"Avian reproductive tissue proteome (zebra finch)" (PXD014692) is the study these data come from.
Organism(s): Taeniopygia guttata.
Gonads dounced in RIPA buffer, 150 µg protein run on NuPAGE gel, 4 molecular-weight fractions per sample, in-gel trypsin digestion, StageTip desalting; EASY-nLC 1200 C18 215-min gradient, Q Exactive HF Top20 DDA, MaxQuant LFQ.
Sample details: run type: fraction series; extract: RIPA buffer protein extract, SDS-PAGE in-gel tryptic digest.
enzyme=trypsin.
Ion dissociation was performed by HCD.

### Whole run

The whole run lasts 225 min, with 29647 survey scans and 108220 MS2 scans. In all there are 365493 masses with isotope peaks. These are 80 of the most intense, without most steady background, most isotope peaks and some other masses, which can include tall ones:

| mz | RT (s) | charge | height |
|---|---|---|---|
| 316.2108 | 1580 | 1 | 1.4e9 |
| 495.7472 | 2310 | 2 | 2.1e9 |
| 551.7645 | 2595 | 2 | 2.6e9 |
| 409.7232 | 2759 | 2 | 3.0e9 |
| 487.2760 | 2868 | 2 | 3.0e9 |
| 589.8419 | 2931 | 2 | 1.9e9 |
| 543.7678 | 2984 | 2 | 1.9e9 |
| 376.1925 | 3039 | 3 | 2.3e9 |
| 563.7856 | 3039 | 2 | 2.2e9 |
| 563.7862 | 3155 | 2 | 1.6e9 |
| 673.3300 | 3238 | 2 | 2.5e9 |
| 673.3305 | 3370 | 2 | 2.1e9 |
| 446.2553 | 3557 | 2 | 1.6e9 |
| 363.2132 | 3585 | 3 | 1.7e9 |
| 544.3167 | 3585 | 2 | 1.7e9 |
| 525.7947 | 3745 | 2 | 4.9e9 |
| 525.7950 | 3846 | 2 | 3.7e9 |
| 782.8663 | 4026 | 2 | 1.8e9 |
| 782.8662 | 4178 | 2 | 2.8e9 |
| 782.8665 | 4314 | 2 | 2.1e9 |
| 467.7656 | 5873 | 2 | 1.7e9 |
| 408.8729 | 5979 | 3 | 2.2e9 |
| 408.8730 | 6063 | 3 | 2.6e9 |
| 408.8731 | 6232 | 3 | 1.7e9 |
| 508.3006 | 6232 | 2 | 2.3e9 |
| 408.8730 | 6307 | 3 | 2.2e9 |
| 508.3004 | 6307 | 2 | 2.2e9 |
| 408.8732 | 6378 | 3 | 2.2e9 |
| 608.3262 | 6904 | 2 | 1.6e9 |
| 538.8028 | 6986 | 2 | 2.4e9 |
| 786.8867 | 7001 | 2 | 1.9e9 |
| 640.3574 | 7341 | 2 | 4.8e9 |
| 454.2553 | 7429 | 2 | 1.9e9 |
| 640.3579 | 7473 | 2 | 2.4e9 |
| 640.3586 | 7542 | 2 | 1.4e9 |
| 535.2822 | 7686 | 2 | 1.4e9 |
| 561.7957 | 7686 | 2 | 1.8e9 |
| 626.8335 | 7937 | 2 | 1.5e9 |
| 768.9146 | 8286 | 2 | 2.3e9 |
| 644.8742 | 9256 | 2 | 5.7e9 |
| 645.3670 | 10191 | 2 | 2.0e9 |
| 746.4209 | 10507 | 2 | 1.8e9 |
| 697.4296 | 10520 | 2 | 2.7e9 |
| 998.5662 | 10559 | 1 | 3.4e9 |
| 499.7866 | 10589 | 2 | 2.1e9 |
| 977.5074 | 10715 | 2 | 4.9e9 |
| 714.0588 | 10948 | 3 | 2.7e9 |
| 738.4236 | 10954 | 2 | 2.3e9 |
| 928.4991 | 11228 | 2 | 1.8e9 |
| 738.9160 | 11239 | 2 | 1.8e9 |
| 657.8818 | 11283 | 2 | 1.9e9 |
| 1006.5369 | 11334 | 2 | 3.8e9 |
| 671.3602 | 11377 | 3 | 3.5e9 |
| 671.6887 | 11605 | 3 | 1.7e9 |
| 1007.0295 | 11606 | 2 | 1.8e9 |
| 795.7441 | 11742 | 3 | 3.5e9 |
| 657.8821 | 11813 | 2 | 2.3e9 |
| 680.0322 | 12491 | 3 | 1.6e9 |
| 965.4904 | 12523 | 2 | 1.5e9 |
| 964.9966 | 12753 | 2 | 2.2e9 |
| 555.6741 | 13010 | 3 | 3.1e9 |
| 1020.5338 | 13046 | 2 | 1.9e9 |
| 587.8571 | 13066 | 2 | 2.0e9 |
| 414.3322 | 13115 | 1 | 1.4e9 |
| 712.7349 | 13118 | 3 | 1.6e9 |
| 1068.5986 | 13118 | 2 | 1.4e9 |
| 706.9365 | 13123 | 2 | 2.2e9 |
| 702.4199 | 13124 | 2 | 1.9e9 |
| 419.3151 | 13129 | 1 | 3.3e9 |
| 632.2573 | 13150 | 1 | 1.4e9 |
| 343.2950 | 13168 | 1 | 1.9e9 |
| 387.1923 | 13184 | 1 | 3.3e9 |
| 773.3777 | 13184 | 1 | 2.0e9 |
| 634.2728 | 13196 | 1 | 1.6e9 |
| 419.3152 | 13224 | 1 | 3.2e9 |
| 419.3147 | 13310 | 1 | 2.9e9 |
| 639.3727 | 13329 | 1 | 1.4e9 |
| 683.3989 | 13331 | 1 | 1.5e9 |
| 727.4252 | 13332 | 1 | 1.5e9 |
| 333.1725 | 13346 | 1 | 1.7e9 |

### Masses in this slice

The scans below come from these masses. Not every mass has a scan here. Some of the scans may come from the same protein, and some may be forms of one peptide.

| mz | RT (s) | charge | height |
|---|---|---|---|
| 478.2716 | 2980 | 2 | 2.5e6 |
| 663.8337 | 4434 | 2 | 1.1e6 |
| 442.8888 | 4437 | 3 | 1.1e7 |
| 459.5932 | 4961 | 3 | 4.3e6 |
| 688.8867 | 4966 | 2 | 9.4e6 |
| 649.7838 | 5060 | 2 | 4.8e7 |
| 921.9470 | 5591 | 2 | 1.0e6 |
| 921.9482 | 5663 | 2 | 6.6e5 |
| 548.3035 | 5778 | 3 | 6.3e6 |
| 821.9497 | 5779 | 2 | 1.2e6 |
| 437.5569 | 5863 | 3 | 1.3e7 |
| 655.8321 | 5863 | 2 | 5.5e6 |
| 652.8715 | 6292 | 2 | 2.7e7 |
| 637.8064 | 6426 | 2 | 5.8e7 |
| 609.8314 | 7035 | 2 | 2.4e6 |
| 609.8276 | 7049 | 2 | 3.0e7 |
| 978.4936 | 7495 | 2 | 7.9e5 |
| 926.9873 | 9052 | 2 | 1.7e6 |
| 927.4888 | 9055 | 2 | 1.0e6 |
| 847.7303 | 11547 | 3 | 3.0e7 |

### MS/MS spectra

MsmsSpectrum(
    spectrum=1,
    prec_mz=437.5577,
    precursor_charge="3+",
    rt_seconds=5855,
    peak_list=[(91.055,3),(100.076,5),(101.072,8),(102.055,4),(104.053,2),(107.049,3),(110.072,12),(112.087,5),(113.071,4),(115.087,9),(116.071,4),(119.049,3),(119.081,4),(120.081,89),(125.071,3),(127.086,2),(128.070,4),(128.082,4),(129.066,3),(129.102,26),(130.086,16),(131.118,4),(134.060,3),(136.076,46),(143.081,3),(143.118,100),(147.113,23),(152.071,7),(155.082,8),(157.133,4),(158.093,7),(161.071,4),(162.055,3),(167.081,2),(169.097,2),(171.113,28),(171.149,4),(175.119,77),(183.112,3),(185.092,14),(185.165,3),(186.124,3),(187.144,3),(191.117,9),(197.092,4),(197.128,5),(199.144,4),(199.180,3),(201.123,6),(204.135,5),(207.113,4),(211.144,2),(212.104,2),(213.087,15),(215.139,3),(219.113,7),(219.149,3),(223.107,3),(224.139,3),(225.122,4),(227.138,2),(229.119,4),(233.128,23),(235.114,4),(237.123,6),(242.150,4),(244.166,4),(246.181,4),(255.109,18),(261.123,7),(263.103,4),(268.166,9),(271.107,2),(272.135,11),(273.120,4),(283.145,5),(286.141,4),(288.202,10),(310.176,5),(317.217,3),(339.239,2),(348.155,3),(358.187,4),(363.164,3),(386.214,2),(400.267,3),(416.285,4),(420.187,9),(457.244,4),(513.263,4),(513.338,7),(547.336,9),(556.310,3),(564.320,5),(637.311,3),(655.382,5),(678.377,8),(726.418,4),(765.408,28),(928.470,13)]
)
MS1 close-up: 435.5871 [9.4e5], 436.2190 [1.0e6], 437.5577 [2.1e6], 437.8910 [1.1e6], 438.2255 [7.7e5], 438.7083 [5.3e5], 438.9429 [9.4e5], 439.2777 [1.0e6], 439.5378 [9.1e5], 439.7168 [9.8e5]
Top candidate: GLDPYSMFRPK
How sure: 0.99
Protein: Cytochrome c oxidase subunit 5B, mitochondrial (LOC115498214, A0A674GAS3)
Identified fragments: a2 143.118, F immonium 120.081, Y immonium 136.076, y6 765.408, b2 171.113, y1-H2O 129.102, int PY-CO 233.128, y1 147.113, y1-NH3 130.086, int DP 213.087, int DP-CO 185.092, y7 928.470, y4 547.336, y5 678.377, int PY 261.123, int LD-CO 201.123, R-NH3 immonium 112.087, y2 244.166, int LD 229.119, b3 286.141, y8^2+ 513.263, y3 400.267, int PYS 348.155, y2-NH3 227.138, M immonium 104.053

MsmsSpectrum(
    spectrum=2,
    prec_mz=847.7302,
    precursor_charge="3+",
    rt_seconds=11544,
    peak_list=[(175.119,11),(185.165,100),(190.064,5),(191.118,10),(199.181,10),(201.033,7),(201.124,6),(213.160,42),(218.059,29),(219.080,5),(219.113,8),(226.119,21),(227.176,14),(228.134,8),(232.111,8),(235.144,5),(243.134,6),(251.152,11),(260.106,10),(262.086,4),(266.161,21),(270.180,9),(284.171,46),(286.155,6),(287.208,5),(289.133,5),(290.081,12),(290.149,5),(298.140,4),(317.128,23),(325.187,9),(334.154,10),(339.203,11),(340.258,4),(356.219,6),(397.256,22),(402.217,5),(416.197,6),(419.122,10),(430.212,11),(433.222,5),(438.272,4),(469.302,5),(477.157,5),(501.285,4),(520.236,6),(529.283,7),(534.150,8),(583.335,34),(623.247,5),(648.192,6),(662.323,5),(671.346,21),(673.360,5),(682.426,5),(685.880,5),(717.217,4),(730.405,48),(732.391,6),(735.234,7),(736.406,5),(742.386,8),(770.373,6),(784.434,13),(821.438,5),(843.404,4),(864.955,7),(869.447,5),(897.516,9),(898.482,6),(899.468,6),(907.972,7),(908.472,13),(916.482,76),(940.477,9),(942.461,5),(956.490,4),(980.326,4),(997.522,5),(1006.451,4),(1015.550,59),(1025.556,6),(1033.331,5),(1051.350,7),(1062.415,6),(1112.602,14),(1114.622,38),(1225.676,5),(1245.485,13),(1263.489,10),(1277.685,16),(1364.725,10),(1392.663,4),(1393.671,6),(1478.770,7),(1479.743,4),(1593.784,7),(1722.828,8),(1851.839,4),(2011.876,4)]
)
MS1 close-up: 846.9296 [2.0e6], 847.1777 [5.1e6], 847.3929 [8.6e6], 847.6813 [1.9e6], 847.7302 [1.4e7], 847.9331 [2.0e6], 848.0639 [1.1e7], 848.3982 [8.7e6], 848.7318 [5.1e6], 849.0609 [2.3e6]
Top candidate: IVGC(cam)VC(cam)EEDNSYVVWFWLHK via the M+1 peak
How sure: 0.99
Protein: Cytochrome c oxidase subunit 5B, mitochondrial (LOC115498214, A0A674GAS3)
Identified fragments: a2 185.165, y6 916.482, y7 1015.550, y5 730.405, y2 284.171, b2 213.160, y8 1114.622, y4 583.335, int GC(cam) 218.059, int VGC(cam) 317.128, y3 397.256, y2-H2O 266.161, y9 1277.685, b11-H2O 1245.485, int C(cam)E 290.081, int LH 251.152, b4 430.212, int C(cam)V 260.106, int C(cam)EE 419.122, y10 1364.725, int WF 334.154, b11 1263.489, b3 270.180, int C(cam)EED 534.150, y13 1722.828, int C(cam)V-CO 232.111, y12 1593.784, b5 529.283, y11 1478.770, b9 1062.415, int VGC(cam)V 416.197, int WFW 520.236, int VW 286.155, y6-NH3 899.468, int VWF 433.222, a4 402.217, int GC(cam)-CO 190.064, int GC(cam)VC(cam) 477.157, y15^2+ 1006.451, a5 501.285, int C(cam)E-CO 262.086, y15 2011.876

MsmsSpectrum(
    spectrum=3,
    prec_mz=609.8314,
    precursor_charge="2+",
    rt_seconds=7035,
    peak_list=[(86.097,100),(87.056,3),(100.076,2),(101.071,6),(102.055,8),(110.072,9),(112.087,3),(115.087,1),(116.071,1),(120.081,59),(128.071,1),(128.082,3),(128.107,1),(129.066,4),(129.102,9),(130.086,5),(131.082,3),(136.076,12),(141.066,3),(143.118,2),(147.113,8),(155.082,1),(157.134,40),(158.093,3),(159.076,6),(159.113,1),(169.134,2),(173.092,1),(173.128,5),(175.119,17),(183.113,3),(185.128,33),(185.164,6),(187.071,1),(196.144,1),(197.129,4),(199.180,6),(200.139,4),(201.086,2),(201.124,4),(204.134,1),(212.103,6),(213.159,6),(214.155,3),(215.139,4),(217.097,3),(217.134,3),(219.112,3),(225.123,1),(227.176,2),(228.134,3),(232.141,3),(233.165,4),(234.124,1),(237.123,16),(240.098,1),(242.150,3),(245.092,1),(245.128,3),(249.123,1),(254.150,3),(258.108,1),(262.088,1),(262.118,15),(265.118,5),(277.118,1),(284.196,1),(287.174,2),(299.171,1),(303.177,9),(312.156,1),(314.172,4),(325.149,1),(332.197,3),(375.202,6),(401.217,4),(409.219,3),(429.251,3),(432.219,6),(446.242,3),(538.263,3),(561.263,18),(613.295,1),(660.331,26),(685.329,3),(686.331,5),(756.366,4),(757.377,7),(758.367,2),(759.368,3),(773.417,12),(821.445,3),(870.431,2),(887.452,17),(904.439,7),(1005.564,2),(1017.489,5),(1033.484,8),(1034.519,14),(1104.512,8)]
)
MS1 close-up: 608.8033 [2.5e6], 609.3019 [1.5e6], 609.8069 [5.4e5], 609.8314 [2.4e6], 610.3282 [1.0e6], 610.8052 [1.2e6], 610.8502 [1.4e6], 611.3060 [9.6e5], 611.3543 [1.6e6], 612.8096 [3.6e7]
Top candidate: ALFNLVEEQR
How sure: 0.90
Protein: 5'-nucleotidase, cytosolic IB (LOC100224575, H0ZSC4)
Identified fragments: L/I immonium 86.097, F immonium 120.081, a2 157.134, b2 185.128, y5 660.331, y4 561.263, y7 887.452, y1 175.119, int FN 262.118, y8 1034.519, y6 773.417, y2 303.177, E immonium 102.055, Q immonium 101.071, y3 432.219, int LFN 375.202, int LV-CO 185.164, int LV 213.159, int NL-CO 200.139, b3 332.197, N immonium 87.056, R-NH3 immonium 112.087, int NL 228.134, y1-NH3 158.093, b4 446.242, y7-NH3 870.431, int EQ 258.108, int FN-CO 234.124, int EQ-H2O 240.098

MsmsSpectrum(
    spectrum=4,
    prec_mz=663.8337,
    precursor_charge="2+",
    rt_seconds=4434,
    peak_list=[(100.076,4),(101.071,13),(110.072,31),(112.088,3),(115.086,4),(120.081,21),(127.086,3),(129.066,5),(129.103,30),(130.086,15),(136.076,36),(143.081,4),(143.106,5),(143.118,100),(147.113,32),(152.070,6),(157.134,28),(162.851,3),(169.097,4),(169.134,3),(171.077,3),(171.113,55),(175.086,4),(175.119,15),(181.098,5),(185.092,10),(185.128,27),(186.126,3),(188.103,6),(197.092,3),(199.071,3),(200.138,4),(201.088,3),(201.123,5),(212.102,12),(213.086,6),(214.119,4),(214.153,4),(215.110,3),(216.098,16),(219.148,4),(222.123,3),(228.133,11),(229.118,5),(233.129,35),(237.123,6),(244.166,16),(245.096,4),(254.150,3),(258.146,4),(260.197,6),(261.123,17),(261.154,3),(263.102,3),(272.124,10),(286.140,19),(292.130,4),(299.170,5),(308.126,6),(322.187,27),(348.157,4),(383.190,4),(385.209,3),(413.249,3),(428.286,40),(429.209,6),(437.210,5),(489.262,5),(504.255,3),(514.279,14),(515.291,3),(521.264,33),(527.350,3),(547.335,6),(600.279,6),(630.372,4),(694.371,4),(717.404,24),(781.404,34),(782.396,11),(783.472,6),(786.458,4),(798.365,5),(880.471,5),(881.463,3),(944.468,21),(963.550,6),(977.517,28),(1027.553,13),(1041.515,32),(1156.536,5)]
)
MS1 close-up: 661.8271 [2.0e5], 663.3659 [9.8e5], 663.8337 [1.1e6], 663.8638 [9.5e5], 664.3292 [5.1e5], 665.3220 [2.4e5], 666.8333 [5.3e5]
Against scan 1, the neutral mass is about 16.00 Da heavier. The peaks in common include that scan's b2, b3, y1, y2 and y4. Moved by the same mass, divided by the ion's charge: scan 1's y5 to 694.371, y6 to 781.404, y7 to 944.468, y8^2+ to 521.264.
Top candidate: GLDPYSM(ox)FRPK
How sure: 0.90
Protein: Cytochrome c oxidase subunit 5B, mitochondrial (LOC115498214, A0A674GAS3)
Identified fragments: a2 143.118, b2 171.113, Y immonium 136.076, int PY-CO 233.129, y6 781.404, y8^2+ 521.264, y1 147.113, y8 1041.515, y1-H2O 129.103, y8-CH4SO 977.517, y6-CH4SO 717.404, F immonium 120.081, y7 944.468, b3 286.140, int PY 261.123, y2 244.166, y1-NH3 130.086, int DP-CO 185.092, y4 547.335, int DP 213.086, y7-CH4SO 880.471, int LD 229.118, int LD-CO 201.123, y8-CH4SO^2+ 489.262, int PYSM(ox)FR 798.365, y9 1156.536, y5 694.371, b4 383.190, int PYS 348.157, y5-CH4SO 630.372, a3 258.146, R-NH3 immonium 112.088

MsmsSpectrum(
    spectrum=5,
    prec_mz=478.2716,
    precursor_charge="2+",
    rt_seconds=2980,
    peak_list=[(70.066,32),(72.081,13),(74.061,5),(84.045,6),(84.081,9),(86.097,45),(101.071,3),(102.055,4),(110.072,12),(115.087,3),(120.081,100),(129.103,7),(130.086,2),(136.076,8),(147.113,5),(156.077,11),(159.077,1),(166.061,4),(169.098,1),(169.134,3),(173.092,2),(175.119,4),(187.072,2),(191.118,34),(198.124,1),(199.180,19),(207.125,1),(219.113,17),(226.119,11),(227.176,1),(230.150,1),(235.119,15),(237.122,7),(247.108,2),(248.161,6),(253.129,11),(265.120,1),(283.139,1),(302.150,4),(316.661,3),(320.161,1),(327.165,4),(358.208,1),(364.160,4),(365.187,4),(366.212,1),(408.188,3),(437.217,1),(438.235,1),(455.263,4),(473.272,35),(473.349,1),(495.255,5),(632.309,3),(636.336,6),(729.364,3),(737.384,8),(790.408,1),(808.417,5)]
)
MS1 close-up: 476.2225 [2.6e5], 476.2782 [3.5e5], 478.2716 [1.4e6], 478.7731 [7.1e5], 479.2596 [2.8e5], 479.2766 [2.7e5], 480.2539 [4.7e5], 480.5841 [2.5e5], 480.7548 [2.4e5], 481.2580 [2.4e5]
Top candidate: LIPHELPH
How sure: 0.99
Protein: Cytochrome c oxidase subunit 5B, mitochondrial (LOC115498214, A0A674GAS3)
Identified fragments: L/I immonium 86.097, P immonium 70.066, a2 199.180, y2-H2O 235.119, H immonium 110.072, y2 253.129, y1 156.077, E-H2O immonium 84.045, y4 495.255, y6^2+ 365.187, E immonium 102.055, int PHE 364.160, y5^2+ 316.661, y5 632.309, y6 729.364, b2 227.176, y3 366.212

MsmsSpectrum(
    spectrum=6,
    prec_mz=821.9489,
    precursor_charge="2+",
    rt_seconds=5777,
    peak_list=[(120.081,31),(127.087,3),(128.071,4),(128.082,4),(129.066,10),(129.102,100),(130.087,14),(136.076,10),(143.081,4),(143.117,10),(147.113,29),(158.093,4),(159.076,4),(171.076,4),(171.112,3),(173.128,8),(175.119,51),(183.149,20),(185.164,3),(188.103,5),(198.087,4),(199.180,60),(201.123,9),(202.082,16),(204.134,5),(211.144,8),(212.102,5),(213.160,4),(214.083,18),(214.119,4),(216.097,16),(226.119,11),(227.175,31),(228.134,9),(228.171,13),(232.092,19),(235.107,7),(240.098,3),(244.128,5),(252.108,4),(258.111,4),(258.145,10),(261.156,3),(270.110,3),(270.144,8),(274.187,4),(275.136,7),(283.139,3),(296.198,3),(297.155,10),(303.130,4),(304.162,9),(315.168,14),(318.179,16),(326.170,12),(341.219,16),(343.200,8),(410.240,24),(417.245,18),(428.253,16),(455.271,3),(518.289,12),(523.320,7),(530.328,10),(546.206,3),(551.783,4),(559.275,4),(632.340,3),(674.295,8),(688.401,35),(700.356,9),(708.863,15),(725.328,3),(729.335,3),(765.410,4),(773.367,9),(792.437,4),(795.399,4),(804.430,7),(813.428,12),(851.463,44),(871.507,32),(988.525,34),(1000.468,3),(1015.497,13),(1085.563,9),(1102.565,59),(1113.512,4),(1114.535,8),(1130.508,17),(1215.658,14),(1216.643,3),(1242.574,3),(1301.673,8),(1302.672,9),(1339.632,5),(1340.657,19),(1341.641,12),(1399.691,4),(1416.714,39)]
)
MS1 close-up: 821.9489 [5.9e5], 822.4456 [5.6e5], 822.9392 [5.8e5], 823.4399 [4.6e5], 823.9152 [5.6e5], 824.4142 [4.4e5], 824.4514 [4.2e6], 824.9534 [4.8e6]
Top candidate: LINSINHYGLTIER
How sure: 0.99
Protein: 5'-nucleotidase, cytosolic IB (LOC100224575, H0ZSC4)
Identified fragments: a2 199.180, y9 1102.565, y1 175.119, y7 851.463, y12 1416.714, y6 688.401, y8 988.525, b2 227.175, b4-H2O 410.240, y3 417.245, b4 428.253, b3 341.219, int NS 202.082, y12^2+ 708.863, int INS 315.168, y10 1215.658, y4 518.289, p-NH3^2+ 813.428, int INS-H2O 297.155, Y immonium 136.076, int GL-CO 143.117, int SI 201.123, y11 1302.672, y2 304.162, y12-NH3^2+ 700.356, int IN 228.134, int SI-CO 173.128, b5-H2O 523.320, y13^2+ 765.410, y9^2+ 551.783, y12-NH3 1399.691, b7 792.437, int NH 252.108, y1-NH3 158.093, int GL 171.112

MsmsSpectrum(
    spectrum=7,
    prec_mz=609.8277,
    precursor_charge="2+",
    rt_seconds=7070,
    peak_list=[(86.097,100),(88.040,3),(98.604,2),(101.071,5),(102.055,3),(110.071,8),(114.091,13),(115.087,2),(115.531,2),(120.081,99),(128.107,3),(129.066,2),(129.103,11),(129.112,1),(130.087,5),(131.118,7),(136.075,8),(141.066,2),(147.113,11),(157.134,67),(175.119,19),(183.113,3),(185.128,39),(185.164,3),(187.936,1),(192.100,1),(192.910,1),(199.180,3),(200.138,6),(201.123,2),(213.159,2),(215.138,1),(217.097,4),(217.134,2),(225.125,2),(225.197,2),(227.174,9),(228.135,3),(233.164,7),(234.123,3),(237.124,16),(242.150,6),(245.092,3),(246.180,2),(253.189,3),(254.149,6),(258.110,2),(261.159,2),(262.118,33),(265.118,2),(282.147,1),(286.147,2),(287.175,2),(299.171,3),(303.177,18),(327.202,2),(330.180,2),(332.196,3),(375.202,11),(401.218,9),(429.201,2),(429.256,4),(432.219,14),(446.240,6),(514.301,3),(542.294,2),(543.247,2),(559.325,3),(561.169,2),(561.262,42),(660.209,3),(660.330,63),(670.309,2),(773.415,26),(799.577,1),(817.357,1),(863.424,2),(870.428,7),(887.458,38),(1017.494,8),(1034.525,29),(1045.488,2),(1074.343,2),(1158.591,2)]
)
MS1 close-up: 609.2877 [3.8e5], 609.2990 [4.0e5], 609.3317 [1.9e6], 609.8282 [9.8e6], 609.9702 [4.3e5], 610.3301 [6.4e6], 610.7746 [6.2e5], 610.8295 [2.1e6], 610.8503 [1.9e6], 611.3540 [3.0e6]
Same precursor as scan 3. Recurring here: scan 3's y1, y2, y3, y4, y5, y6, y7 and y8.
Top candidate: ALFNLVEEQR
How sure: 0.99
Protein: 5'-nucleotidase, cytosolic IB (LOC100224575, H0ZSC4)
Identified fragments: L/I immonium 86.097, F immonium 120.081, a2 157.134, y5 660.330, y4 561.262, b2 185.128, y7 887.458, int FN 262.118, y8 1034.525, y6 773.415, y1 175.119, y2 303.177, y3 432.219, int LFN 375.202, y8-NH3 1017.494, int LF-CO 233.164, y7-NH3 870.428, b4 446.240, int NL-CO 200.138, Q immonium 101.071, int FN-CO 234.123, int NL 228.135, E immonium 102.055, b3 332.196, int LV-CO 185.164, b5 559.325, y2-NH3 286.147, int LV 213.159, int LF 261.159, int EQ 258.110, b5-NH3 542.294, int NLV 327.202, y4-H2O 543.247, R immonium 129.112

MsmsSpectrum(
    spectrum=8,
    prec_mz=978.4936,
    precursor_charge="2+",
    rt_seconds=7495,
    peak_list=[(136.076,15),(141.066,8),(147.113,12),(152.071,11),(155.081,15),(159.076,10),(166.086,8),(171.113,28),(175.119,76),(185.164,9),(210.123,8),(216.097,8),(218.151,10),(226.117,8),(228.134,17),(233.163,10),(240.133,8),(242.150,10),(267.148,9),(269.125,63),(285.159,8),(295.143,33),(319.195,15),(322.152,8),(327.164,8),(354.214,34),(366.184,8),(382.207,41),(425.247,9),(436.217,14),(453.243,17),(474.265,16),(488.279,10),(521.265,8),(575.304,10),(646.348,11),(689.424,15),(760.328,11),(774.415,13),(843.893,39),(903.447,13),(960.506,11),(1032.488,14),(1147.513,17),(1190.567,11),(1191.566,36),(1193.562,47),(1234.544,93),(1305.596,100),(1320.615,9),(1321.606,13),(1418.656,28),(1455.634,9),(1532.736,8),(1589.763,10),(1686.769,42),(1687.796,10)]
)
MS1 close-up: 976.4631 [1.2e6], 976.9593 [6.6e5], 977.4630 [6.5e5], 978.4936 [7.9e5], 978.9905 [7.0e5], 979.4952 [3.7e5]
Top candidate: LGVPGNLASDEEQATGLER
How sure: 0.99
Protein: Cytochrome c oxidase subunit 5B, mitochondrial (LOC115498214, A0A674GAS3)
Identified fragments: y12 1305.596, y11 1234.544, y1 175.119, int PGN 269.125, y16 1686.769, int PGNL 382.207, y16^2+ 843.893, b2 171.113, y13 1418.656, y10 1147.513, int NL 228.134, int PGNLA 453.243, y4 474.265, int PG 155.081, y9 1032.488, y8 903.447, y7 774.415, y6 646.348, int AS 159.076, y15 1589.763, y5 575.304, b6-NH3 521.265, y14 1532.736, int AS-H2O 141.066

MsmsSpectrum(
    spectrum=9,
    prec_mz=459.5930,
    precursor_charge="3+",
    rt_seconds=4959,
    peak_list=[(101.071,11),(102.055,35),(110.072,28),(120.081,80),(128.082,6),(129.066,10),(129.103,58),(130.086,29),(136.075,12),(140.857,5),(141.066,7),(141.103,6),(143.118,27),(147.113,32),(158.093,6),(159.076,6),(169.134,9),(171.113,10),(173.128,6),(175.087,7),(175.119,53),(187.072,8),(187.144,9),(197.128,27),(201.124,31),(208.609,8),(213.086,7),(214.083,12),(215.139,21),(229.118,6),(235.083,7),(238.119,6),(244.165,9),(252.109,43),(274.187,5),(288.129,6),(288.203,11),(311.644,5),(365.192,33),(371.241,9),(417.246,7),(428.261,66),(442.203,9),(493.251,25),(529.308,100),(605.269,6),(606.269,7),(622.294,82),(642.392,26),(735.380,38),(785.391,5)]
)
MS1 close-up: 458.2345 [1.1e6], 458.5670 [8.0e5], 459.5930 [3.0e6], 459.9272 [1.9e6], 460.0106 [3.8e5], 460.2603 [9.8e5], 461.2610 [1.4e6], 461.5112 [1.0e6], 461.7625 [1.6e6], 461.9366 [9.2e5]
Top candidate: NHIQELLTGPVR
How sure: 0.99
Protein: Uncharacterized LOC115494875 (LOC115494875, A0A674H048)
Identified fragments: y5 529.308, b5 622.294, y4 428.261, y1 175.119, b2 252.109, b6 735.380, E immonium 102.055, b3 365.192, H immonium 110.072, int PV 197.128, y6 642.392, b4 493.251, int LT 215.139, Q immonium 101.071, int PV-CO 169.134, y3 371.241, int LT-CO 187.144, b2-NH3 235.083, int TG-H2O 141.066, y1-NH3 158.093, int TG 159.076, b5-NH3 605.269, y2 274.187

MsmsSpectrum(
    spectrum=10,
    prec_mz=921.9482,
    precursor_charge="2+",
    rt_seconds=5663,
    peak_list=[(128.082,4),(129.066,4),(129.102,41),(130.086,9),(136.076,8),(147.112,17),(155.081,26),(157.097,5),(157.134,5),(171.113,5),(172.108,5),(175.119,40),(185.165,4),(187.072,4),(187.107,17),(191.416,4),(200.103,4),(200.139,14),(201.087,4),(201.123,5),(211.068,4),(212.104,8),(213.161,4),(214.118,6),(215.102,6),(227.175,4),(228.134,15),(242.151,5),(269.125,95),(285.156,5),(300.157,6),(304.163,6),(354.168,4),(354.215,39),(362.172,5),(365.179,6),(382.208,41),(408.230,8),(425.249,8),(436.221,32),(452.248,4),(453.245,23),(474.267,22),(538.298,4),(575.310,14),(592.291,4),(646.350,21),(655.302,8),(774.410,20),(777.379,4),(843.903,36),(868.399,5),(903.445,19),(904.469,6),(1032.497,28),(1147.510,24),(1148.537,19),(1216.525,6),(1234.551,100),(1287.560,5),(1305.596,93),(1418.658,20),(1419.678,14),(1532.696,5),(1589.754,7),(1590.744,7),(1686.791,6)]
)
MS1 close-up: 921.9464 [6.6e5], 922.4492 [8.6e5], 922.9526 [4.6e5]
Against scan 8, this peptide measures about 113.09 Da lighter. Recurring here: scan 8's y9, y10, y11, y12, y13, y15, y16 and y16^2+.
Top candidate: GVPGNLASDEEQATGLER
How sure: 0.99
Protein: Cytochrome c oxidase subunit 5B, mitochondrial (LOC115498214, A0A674GAS3)
Identified fragments: y11 1234.551, int PGN 269.125, y12 1305.596, int PGNL 382.208, a2 129.102, y1 175.119, y16^2+ 843.903, y9 1032.497, int PG 155.081, y10 1147.510, int PGNLA 453.245, y4 474.267, y6 646.350, y7 774.410, y13 1418.658, y8 903.445, int NL 228.134, int NL-CO 200.139, y5 575.310, y15 isotope 1590.744, y15 1589.754, int GLE 300.157, y11-H2O 1216.525, y16 1686.791, y2 304.163, b2 157.097, int QA-CO 172.108, y12-H2O 1287.560, y14 1532.696, int GL 171.113, int GNL 285.156, b6 538.298, int QA 200.103

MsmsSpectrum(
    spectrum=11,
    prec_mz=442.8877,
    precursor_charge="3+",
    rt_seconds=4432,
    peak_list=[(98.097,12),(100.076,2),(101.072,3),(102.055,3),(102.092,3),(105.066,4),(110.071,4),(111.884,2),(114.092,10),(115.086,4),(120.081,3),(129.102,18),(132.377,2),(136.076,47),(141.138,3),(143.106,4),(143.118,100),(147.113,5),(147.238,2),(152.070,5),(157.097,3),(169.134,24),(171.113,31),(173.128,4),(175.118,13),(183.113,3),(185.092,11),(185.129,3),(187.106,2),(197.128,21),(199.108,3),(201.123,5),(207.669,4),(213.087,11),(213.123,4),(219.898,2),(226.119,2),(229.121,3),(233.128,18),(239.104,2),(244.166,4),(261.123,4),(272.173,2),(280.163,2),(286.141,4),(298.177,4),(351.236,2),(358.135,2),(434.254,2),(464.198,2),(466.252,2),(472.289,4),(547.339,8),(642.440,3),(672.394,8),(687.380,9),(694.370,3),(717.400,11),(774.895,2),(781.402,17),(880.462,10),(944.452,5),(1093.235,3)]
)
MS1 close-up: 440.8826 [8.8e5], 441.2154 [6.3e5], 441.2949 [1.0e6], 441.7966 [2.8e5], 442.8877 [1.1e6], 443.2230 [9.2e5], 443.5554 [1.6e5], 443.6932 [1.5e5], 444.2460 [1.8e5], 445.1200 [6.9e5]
The same neutral mass as scan 4, at another charge and at about the same time. The peaks in common include scan 4's b2, b3, y1, y2, y4, y5 and y6.
Top candidate: GLDPYSM(ox)FRPK
How sure: 0.99
Protein: Cytochrome c oxidase subunit 5B, mitochondrial (LOC115498214, A0A674GAS3)
Identified fragments: a2 143.118, Y immonium 136.076, b2 171.113, int PY-CO 233.128, y1-H2O 129.102, y6 781.402, y6-CH4SO 717.400, int DP 213.087, int DP-CO 185.092, y7-CH4SO 880.462, y4 547.339, y1 147.113, int LD-CO 201.123, y2 244.166, int PY 261.123, b3 286.141, int LD 229.121, F immonium 120.081, y5 694.370

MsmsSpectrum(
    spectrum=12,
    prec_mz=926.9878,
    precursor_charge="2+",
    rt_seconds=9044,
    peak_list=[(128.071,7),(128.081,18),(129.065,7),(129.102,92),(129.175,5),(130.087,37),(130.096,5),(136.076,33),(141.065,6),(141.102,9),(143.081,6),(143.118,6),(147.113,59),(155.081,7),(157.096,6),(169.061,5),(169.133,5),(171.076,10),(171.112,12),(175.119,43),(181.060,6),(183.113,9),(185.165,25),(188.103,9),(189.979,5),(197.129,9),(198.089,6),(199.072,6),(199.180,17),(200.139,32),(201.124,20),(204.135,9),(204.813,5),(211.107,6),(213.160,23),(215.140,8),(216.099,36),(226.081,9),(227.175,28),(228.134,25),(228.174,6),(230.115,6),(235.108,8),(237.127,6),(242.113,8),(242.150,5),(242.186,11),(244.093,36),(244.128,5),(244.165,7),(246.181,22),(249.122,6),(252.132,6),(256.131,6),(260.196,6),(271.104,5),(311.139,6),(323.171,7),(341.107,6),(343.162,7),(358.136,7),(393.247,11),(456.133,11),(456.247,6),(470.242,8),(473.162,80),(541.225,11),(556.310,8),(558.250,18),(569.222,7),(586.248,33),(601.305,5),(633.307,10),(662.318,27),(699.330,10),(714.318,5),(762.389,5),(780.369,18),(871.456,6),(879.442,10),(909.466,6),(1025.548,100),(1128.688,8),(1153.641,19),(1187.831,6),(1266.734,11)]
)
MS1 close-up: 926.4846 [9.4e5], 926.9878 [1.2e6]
Top candidate: NENDILKPGPAFYFVK via the M+1 peak
How sure: 0.99
Protein: 5'-nucleotidase, cytosolic IB (LOC100224575, H0ZSC4)
Identified fragments: y9 1025.548, y1-H2O 129.102, b4 473.162, y1 147.113, y1-NH3 130.087, a2 216.099, b2 244.093, b5 586.248, Y immonium 136.076, int IL 227.175, y2 246.181, y10 1153.641, a5 558.250, int IL-CO 199.180, b4-NH3 456.133, y11 1266.734, y3 393.247, int LK 242.186, int PGPAFY 633.307, b6 699.330, b2-H2O 226.081, y4 556.310, int PGPAF 470.242, int NDI 343.162, b3 358.136, b5-NH3 569.222, int PGPA 323.171, int PG 155.081, int FY 311.139, int PGP 252.132, b3-NH3 341.107, int NDIL 456.247

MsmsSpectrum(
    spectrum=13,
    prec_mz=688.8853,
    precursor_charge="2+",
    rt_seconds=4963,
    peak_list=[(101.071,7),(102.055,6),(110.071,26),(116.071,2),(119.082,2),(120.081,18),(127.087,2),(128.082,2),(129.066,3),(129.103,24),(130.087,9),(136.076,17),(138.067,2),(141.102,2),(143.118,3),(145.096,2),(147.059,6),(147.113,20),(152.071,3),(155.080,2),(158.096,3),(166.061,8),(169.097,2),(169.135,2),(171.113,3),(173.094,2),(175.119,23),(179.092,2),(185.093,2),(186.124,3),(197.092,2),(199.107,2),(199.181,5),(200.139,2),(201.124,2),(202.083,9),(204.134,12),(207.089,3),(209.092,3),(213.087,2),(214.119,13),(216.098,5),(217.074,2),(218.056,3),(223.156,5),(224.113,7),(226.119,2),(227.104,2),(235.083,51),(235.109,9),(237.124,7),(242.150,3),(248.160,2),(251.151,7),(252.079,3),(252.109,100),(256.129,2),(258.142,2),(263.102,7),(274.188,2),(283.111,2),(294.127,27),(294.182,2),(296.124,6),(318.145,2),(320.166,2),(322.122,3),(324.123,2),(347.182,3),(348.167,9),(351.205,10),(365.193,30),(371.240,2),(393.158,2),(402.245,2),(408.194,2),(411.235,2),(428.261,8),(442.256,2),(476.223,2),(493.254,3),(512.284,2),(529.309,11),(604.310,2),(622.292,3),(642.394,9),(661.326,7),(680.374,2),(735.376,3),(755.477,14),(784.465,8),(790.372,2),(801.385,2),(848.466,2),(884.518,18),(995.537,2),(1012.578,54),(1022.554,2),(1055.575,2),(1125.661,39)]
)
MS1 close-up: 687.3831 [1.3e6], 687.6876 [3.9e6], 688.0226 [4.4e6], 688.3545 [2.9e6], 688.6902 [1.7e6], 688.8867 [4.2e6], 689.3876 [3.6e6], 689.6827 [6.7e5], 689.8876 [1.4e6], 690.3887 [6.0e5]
Same neutral mass as scan 9, at another charge and at about the same time. Recurring here: scan 9's b5, b6, y1, y2, y3, y4, y5 and y6.
Top candidate: NHIQELLTGPVR
How sure: 0.99
Protein: Uncharacterized LOC115494875 (LOC115494875, A0A674H048)
Identified fragments: b2 252.109, y9 1012.578, b2-NH3 235.083, y10 1125.661, b3 365.193, H immonium 110.071, y1 175.119, y8 884.518, y7 755.477, y5 529.309, y6 642.394, b3-NH3 348.167, y4 428.261, a2 224.113, Q immonium 101.071, int HI 251.151, E immonium 102.055, int HI-CO 223.156, b6 735.376, b5 622.292, b4 493.254, int IQ 242.150, b3-H2O 347.182, p-NH3^2+ 680.374, int GP 155.080, y3 371.240, y4-NH3 411.235, b4-NH3 476.223, int TGP 256.129, b7 848.466, y5-NH3 512.284, y2 274.188, int GP-CO 127.087

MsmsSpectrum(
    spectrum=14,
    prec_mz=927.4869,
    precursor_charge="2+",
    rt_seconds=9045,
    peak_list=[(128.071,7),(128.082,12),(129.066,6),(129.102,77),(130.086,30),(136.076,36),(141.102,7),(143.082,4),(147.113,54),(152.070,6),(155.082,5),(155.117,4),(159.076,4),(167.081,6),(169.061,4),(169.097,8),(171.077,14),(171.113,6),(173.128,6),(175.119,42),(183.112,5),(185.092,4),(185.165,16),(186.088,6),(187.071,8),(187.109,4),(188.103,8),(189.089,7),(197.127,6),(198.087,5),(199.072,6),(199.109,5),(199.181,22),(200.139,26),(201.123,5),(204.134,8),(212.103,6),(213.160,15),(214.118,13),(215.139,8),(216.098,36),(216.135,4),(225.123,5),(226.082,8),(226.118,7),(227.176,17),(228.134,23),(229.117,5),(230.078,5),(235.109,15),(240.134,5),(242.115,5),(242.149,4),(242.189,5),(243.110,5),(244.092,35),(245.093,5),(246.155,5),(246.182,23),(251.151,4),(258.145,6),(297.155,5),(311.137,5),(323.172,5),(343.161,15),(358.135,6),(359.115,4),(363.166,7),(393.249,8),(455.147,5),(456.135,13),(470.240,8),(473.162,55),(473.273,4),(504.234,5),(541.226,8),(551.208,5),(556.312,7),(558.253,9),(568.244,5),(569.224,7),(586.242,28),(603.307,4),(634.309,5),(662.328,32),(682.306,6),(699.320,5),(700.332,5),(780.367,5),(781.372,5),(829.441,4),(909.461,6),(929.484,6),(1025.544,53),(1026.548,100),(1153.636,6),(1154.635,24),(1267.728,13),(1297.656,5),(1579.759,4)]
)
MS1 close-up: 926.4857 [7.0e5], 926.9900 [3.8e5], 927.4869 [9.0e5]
Top candidate: NENDILKPGPAFYFVK via the M+2 peak
How sure: 0.99
Protein: 5'-nucleotidase, cytosolic IB (LOC100224575, H0ZSC4)
Identified fragments: y9 isotope 1026.548, y1-H2O 129.102, b4 473.162, y1 147.113, y9 1025.544, a2 216.098, Y immonium 136.076, b2 244.092, y1-NH3 130.086, b5 586.242, y10 isotope 1154.635, y2 246.182, int NDI 343.161, b4-NH3 456.135, a5 558.253, b2-H2O 226.082, y3 393.249, int PGPAF 470.240, y4 556.312, int GPA 226.118, b5-NH3 569.224, b6-NH3 682.306, y10 1153.636, b3 358.135, b4-H2O 455.147, int PGPA 323.172

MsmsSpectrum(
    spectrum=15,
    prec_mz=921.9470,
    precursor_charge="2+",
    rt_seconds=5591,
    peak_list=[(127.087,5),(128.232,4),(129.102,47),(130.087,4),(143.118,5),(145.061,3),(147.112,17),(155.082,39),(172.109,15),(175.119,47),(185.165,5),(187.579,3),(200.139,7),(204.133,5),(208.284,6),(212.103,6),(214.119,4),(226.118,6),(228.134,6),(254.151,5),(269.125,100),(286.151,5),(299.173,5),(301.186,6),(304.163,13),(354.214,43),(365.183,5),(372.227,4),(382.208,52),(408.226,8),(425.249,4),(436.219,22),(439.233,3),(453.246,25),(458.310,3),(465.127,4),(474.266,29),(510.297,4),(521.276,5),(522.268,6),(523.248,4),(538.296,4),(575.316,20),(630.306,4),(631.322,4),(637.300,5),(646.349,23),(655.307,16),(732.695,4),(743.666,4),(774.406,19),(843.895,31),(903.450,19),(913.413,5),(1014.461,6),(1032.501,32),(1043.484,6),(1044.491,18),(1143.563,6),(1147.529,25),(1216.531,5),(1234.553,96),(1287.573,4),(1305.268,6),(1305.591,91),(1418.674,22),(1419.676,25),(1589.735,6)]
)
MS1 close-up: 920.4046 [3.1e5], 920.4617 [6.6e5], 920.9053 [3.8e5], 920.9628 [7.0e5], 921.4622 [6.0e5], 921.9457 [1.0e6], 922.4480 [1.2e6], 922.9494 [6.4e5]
The same precursor as scan 10. The peaks in common include scan 10's y8, y9, y10, y11, y12, y13, y15 and y16^2+.
Top candidate: GVPGNLASDEEQATGLER
How sure: 0.99
Protein: Cytochrome c oxidase subunit 5B, mitochondrial (LOC115498214, A0A674GAS3)
Identified fragments: int PGN 269.125, y11 1234.553, y12 1305.591, int PGNL 382.208, y1 175.119, a2 129.102, int PG 155.082, y9 1032.501, y16^2+ 843.895, y4 474.266, y10 1147.529, y13 isotope 1419.676, int PGNLA 453.246, y6 646.349, y13 1418.674, y5 575.316, y8 903.450, y7 774.406, y2 304.163, int NL-CO 200.139, int NL 228.134, y15 1589.735, b3 254.151, b6-NH3 521.276, y11-H2O 1216.531, int PG-CO 127.087, y2-H2O 286.151, int NLA 299.173, b6 538.296, y12-H2O 1287.573

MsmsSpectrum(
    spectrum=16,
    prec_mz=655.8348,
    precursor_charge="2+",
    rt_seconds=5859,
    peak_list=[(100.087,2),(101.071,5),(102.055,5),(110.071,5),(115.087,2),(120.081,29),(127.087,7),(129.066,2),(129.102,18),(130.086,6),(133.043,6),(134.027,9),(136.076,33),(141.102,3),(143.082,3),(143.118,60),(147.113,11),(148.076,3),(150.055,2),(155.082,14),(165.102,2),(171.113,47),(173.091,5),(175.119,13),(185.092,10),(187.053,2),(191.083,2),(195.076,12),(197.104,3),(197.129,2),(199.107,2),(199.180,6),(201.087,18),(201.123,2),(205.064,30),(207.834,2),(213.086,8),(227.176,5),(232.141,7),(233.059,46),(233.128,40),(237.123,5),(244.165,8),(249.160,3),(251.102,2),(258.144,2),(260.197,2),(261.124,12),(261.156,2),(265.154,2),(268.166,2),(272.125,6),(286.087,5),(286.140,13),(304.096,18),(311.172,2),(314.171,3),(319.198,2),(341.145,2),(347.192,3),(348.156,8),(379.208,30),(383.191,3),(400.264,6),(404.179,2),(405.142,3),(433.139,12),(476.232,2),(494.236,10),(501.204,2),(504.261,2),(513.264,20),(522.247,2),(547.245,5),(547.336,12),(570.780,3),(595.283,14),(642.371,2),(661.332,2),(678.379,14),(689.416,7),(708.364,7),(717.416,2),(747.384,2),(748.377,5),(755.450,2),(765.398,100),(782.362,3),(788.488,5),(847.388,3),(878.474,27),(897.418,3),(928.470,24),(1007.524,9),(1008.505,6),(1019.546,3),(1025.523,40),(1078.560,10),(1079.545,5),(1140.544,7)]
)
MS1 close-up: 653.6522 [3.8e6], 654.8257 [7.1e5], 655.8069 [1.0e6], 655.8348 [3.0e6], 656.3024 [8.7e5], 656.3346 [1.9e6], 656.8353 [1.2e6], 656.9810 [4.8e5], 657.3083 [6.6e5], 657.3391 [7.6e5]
Same neutral mass as scan 1, at another charge and at about the same time. The peaks in common include scan 1's y1, y2, y3, y4, y5, y6, y7 and y8^2+.
Top candidate: GLDPYSMFRPK
How sure: 0.99
Protein: Cytochrome c oxidase subunit 5B, mitochondrial (LOC115498214, A0A674GAS3)
Identified fragments: y6 765.398, a2 143.118, b2 171.113, y8 1025.523, int PY-CO 233.128, Y immonium 136.076, F immonium 120.081, y7 928.470, y8^2+ 513.264, y1-H2O 129.102, y5 678.379, b3 286.140, y4 547.336, int PY 261.124, y1 147.113, int DP-CO 185.092, y8-H2O 1007.524, int DP 213.086, y2 244.165, int PYS 348.156, y9 1140.544, y3 400.264, y1-NH3 130.086, y8-NH3 1008.505, y6-NH3 748.377, y9^2+ 570.780, int PYSMFR 782.362, b4 383.191, a3 258.144, y8-H2O^2+ 504.261, int SMFR 522.247, int YS 251.102

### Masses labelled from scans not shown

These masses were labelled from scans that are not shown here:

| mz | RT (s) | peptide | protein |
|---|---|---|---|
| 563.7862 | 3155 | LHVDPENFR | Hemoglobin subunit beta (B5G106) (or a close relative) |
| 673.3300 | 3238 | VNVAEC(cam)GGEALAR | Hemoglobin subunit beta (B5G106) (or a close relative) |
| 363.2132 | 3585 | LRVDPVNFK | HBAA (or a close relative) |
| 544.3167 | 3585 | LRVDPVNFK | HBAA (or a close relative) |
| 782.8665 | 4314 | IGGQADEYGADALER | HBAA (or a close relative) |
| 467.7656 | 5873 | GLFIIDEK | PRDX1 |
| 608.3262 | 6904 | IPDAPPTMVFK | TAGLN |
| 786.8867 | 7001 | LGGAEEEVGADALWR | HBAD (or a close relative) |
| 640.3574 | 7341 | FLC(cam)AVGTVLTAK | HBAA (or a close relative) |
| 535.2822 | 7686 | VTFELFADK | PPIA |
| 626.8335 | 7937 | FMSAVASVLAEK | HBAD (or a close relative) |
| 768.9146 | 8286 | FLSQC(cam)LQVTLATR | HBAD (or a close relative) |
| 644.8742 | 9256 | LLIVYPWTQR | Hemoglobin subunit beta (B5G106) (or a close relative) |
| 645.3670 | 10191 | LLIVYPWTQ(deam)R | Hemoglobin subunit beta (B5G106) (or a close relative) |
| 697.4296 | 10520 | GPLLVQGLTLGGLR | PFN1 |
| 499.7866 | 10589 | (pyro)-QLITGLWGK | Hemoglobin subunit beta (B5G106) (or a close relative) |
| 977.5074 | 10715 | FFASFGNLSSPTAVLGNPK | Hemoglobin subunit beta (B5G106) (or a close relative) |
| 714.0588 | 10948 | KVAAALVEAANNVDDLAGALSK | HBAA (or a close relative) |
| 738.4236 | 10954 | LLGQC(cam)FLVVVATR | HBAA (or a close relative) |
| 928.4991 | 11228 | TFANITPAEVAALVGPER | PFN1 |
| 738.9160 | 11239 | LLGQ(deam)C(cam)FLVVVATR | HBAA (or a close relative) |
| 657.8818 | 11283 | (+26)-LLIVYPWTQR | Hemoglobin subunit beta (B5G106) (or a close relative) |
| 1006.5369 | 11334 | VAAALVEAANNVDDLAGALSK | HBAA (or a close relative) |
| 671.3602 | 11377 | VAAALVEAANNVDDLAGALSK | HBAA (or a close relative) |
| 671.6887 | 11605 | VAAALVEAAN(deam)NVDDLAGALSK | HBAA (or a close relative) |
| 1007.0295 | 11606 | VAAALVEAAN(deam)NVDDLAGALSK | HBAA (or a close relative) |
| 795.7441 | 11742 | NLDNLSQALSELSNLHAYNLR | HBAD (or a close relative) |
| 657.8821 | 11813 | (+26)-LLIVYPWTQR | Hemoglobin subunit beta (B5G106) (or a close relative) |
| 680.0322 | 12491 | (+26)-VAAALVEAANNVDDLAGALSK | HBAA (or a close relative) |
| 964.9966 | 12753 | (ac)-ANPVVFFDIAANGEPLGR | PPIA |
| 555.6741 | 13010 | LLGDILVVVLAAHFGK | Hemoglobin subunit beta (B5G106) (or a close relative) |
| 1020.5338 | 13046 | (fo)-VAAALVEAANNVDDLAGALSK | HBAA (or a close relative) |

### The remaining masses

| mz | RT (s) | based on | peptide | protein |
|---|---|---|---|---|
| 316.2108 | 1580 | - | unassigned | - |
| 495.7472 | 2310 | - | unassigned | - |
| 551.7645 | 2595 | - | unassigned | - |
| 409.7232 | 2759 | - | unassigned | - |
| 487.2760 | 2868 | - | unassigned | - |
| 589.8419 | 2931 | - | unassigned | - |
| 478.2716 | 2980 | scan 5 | LIPHELPH | Cytochrome c oxidase subunit 5B, mitochondrial (A0A674GAS3) |
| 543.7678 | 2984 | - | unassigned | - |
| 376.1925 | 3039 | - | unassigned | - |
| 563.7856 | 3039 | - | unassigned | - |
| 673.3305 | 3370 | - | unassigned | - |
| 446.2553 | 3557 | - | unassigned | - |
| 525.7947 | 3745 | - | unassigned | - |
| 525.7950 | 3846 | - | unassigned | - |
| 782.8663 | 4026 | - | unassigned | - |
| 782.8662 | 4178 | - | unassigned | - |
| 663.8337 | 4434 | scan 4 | GLDPYSM(ox)FRPK | Cytochrome c oxidase subunit 5B, mitochondrial (A0A674GAS3) |
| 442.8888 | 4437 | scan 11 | GLDPYSM(ox)FRPK | Cytochrome c oxidase subunit 5B, mitochondrial (A0A674GAS3) |
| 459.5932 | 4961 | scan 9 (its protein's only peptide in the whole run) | NHIQELLTGPVR | Uncharacterized LOC115494875 (A0A674H048) (rests on one peptide) |
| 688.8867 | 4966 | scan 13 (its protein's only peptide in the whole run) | NHIQELLTGPVR | Uncharacterized LOC115494875 (A0A674H048) (rests on one peptide) |
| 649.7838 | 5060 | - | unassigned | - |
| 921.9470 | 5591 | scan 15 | GVPGNLASDEEQATGLER | Cytochrome c oxidase subunit 5B, mitochondrial (A0A674GAS3) |
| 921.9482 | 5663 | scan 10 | GVPGNLASDEEQATGLER | Cytochrome c oxidase subunit 5B, mitochondrial (A0A674GAS3) |
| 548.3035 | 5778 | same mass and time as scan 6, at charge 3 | LINSINHYGLTIER | 5'-nucleotidase, cytosolic IB (H0ZSC4) |
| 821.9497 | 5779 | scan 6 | LINSINHYGLTIER | 5'-nucleotidase, cytosolic IB (H0ZSC4) |
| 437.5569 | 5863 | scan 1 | GLDPYSMFRPK | Cytochrome c oxidase subunit 5B, mitochondrial (A0A674GAS3) |
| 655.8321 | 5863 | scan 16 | GLDPYSMFRPK | Cytochrome c oxidase subunit 5B, mitochondrial (A0A674GAS3) |
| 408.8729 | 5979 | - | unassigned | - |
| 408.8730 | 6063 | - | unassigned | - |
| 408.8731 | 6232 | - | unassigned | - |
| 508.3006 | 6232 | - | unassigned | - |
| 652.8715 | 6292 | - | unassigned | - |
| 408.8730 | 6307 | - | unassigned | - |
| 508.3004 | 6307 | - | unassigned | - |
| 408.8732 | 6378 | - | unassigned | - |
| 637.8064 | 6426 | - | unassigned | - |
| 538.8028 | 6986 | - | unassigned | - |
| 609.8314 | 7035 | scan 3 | ALFNLVEEQR | 5'-nucleotidase, cytosolic IB (H0ZSC4) |
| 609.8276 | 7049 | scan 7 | ALFNLVEEQR | 5'-nucleotidase, cytosolic IB (H0ZSC4) |
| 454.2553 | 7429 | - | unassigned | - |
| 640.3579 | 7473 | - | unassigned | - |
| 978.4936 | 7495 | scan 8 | LGVPGNLASDEEQATGLER | Cytochrome c oxidase subunit 5B, mitochondrial (A0A674GAS3) |
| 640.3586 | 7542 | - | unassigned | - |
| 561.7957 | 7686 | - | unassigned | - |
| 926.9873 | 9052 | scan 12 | NENDILKPGPAFYFVK via the M+1 peak | 5'-nucleotidase, cytosolic IB (H0ZSC4) |
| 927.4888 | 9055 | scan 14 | NENDILKPGPAFYFVK via the M+2 peak | 5'-nucleotidase, cytosolic IB (H0ZSC4) |
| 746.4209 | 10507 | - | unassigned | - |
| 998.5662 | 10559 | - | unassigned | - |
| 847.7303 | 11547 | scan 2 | IVGC(cam)VC(cam)EEDNSYVVWFWLHK via the M+1 peak | Cytochrome c oxidase subunit 5B, mitochondrial (A0A674GAS3) |
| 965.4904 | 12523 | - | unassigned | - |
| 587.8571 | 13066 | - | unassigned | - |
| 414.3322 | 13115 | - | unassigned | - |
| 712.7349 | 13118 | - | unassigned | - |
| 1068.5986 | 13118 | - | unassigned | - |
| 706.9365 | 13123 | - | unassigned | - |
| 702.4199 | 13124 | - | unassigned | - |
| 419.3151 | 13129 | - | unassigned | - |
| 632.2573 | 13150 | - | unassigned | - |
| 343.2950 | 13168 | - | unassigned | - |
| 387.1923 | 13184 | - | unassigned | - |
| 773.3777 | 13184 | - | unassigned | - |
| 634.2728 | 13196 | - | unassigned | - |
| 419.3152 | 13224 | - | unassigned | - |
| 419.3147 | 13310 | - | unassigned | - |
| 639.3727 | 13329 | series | probably a PEG-type polymer or detergent, in a series 44.026 Da apart in neutral mass | - |
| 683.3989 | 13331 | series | probably a PEG-type polymer or detergent, in a series 44.026 Da apart in neutral mass | - |
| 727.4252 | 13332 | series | probably a PEG-type polymer or detergent, in a series 44.026 Da apart in neutral mass | - |
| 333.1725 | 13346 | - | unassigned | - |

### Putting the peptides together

- Scans 1, 2, 4, 5, 8, 10, 11, 15 and 16: 5 peptides of Cytochrome c oxidase subunit 5B, mitochondrial (LOC115498214, A0A674GAS3). These scans cover residues 28-46, 55-65, 85-104 and 119-126 of its 126 residues.
- Scans 3, 6, 7, 12 and 14: 3 peptides of 5'-nucleotidase, cytosolic IB (LOC100224575, H0ZSC4). These scans cover residues 59-68, 85-100 and 136-149 of its 358 residues.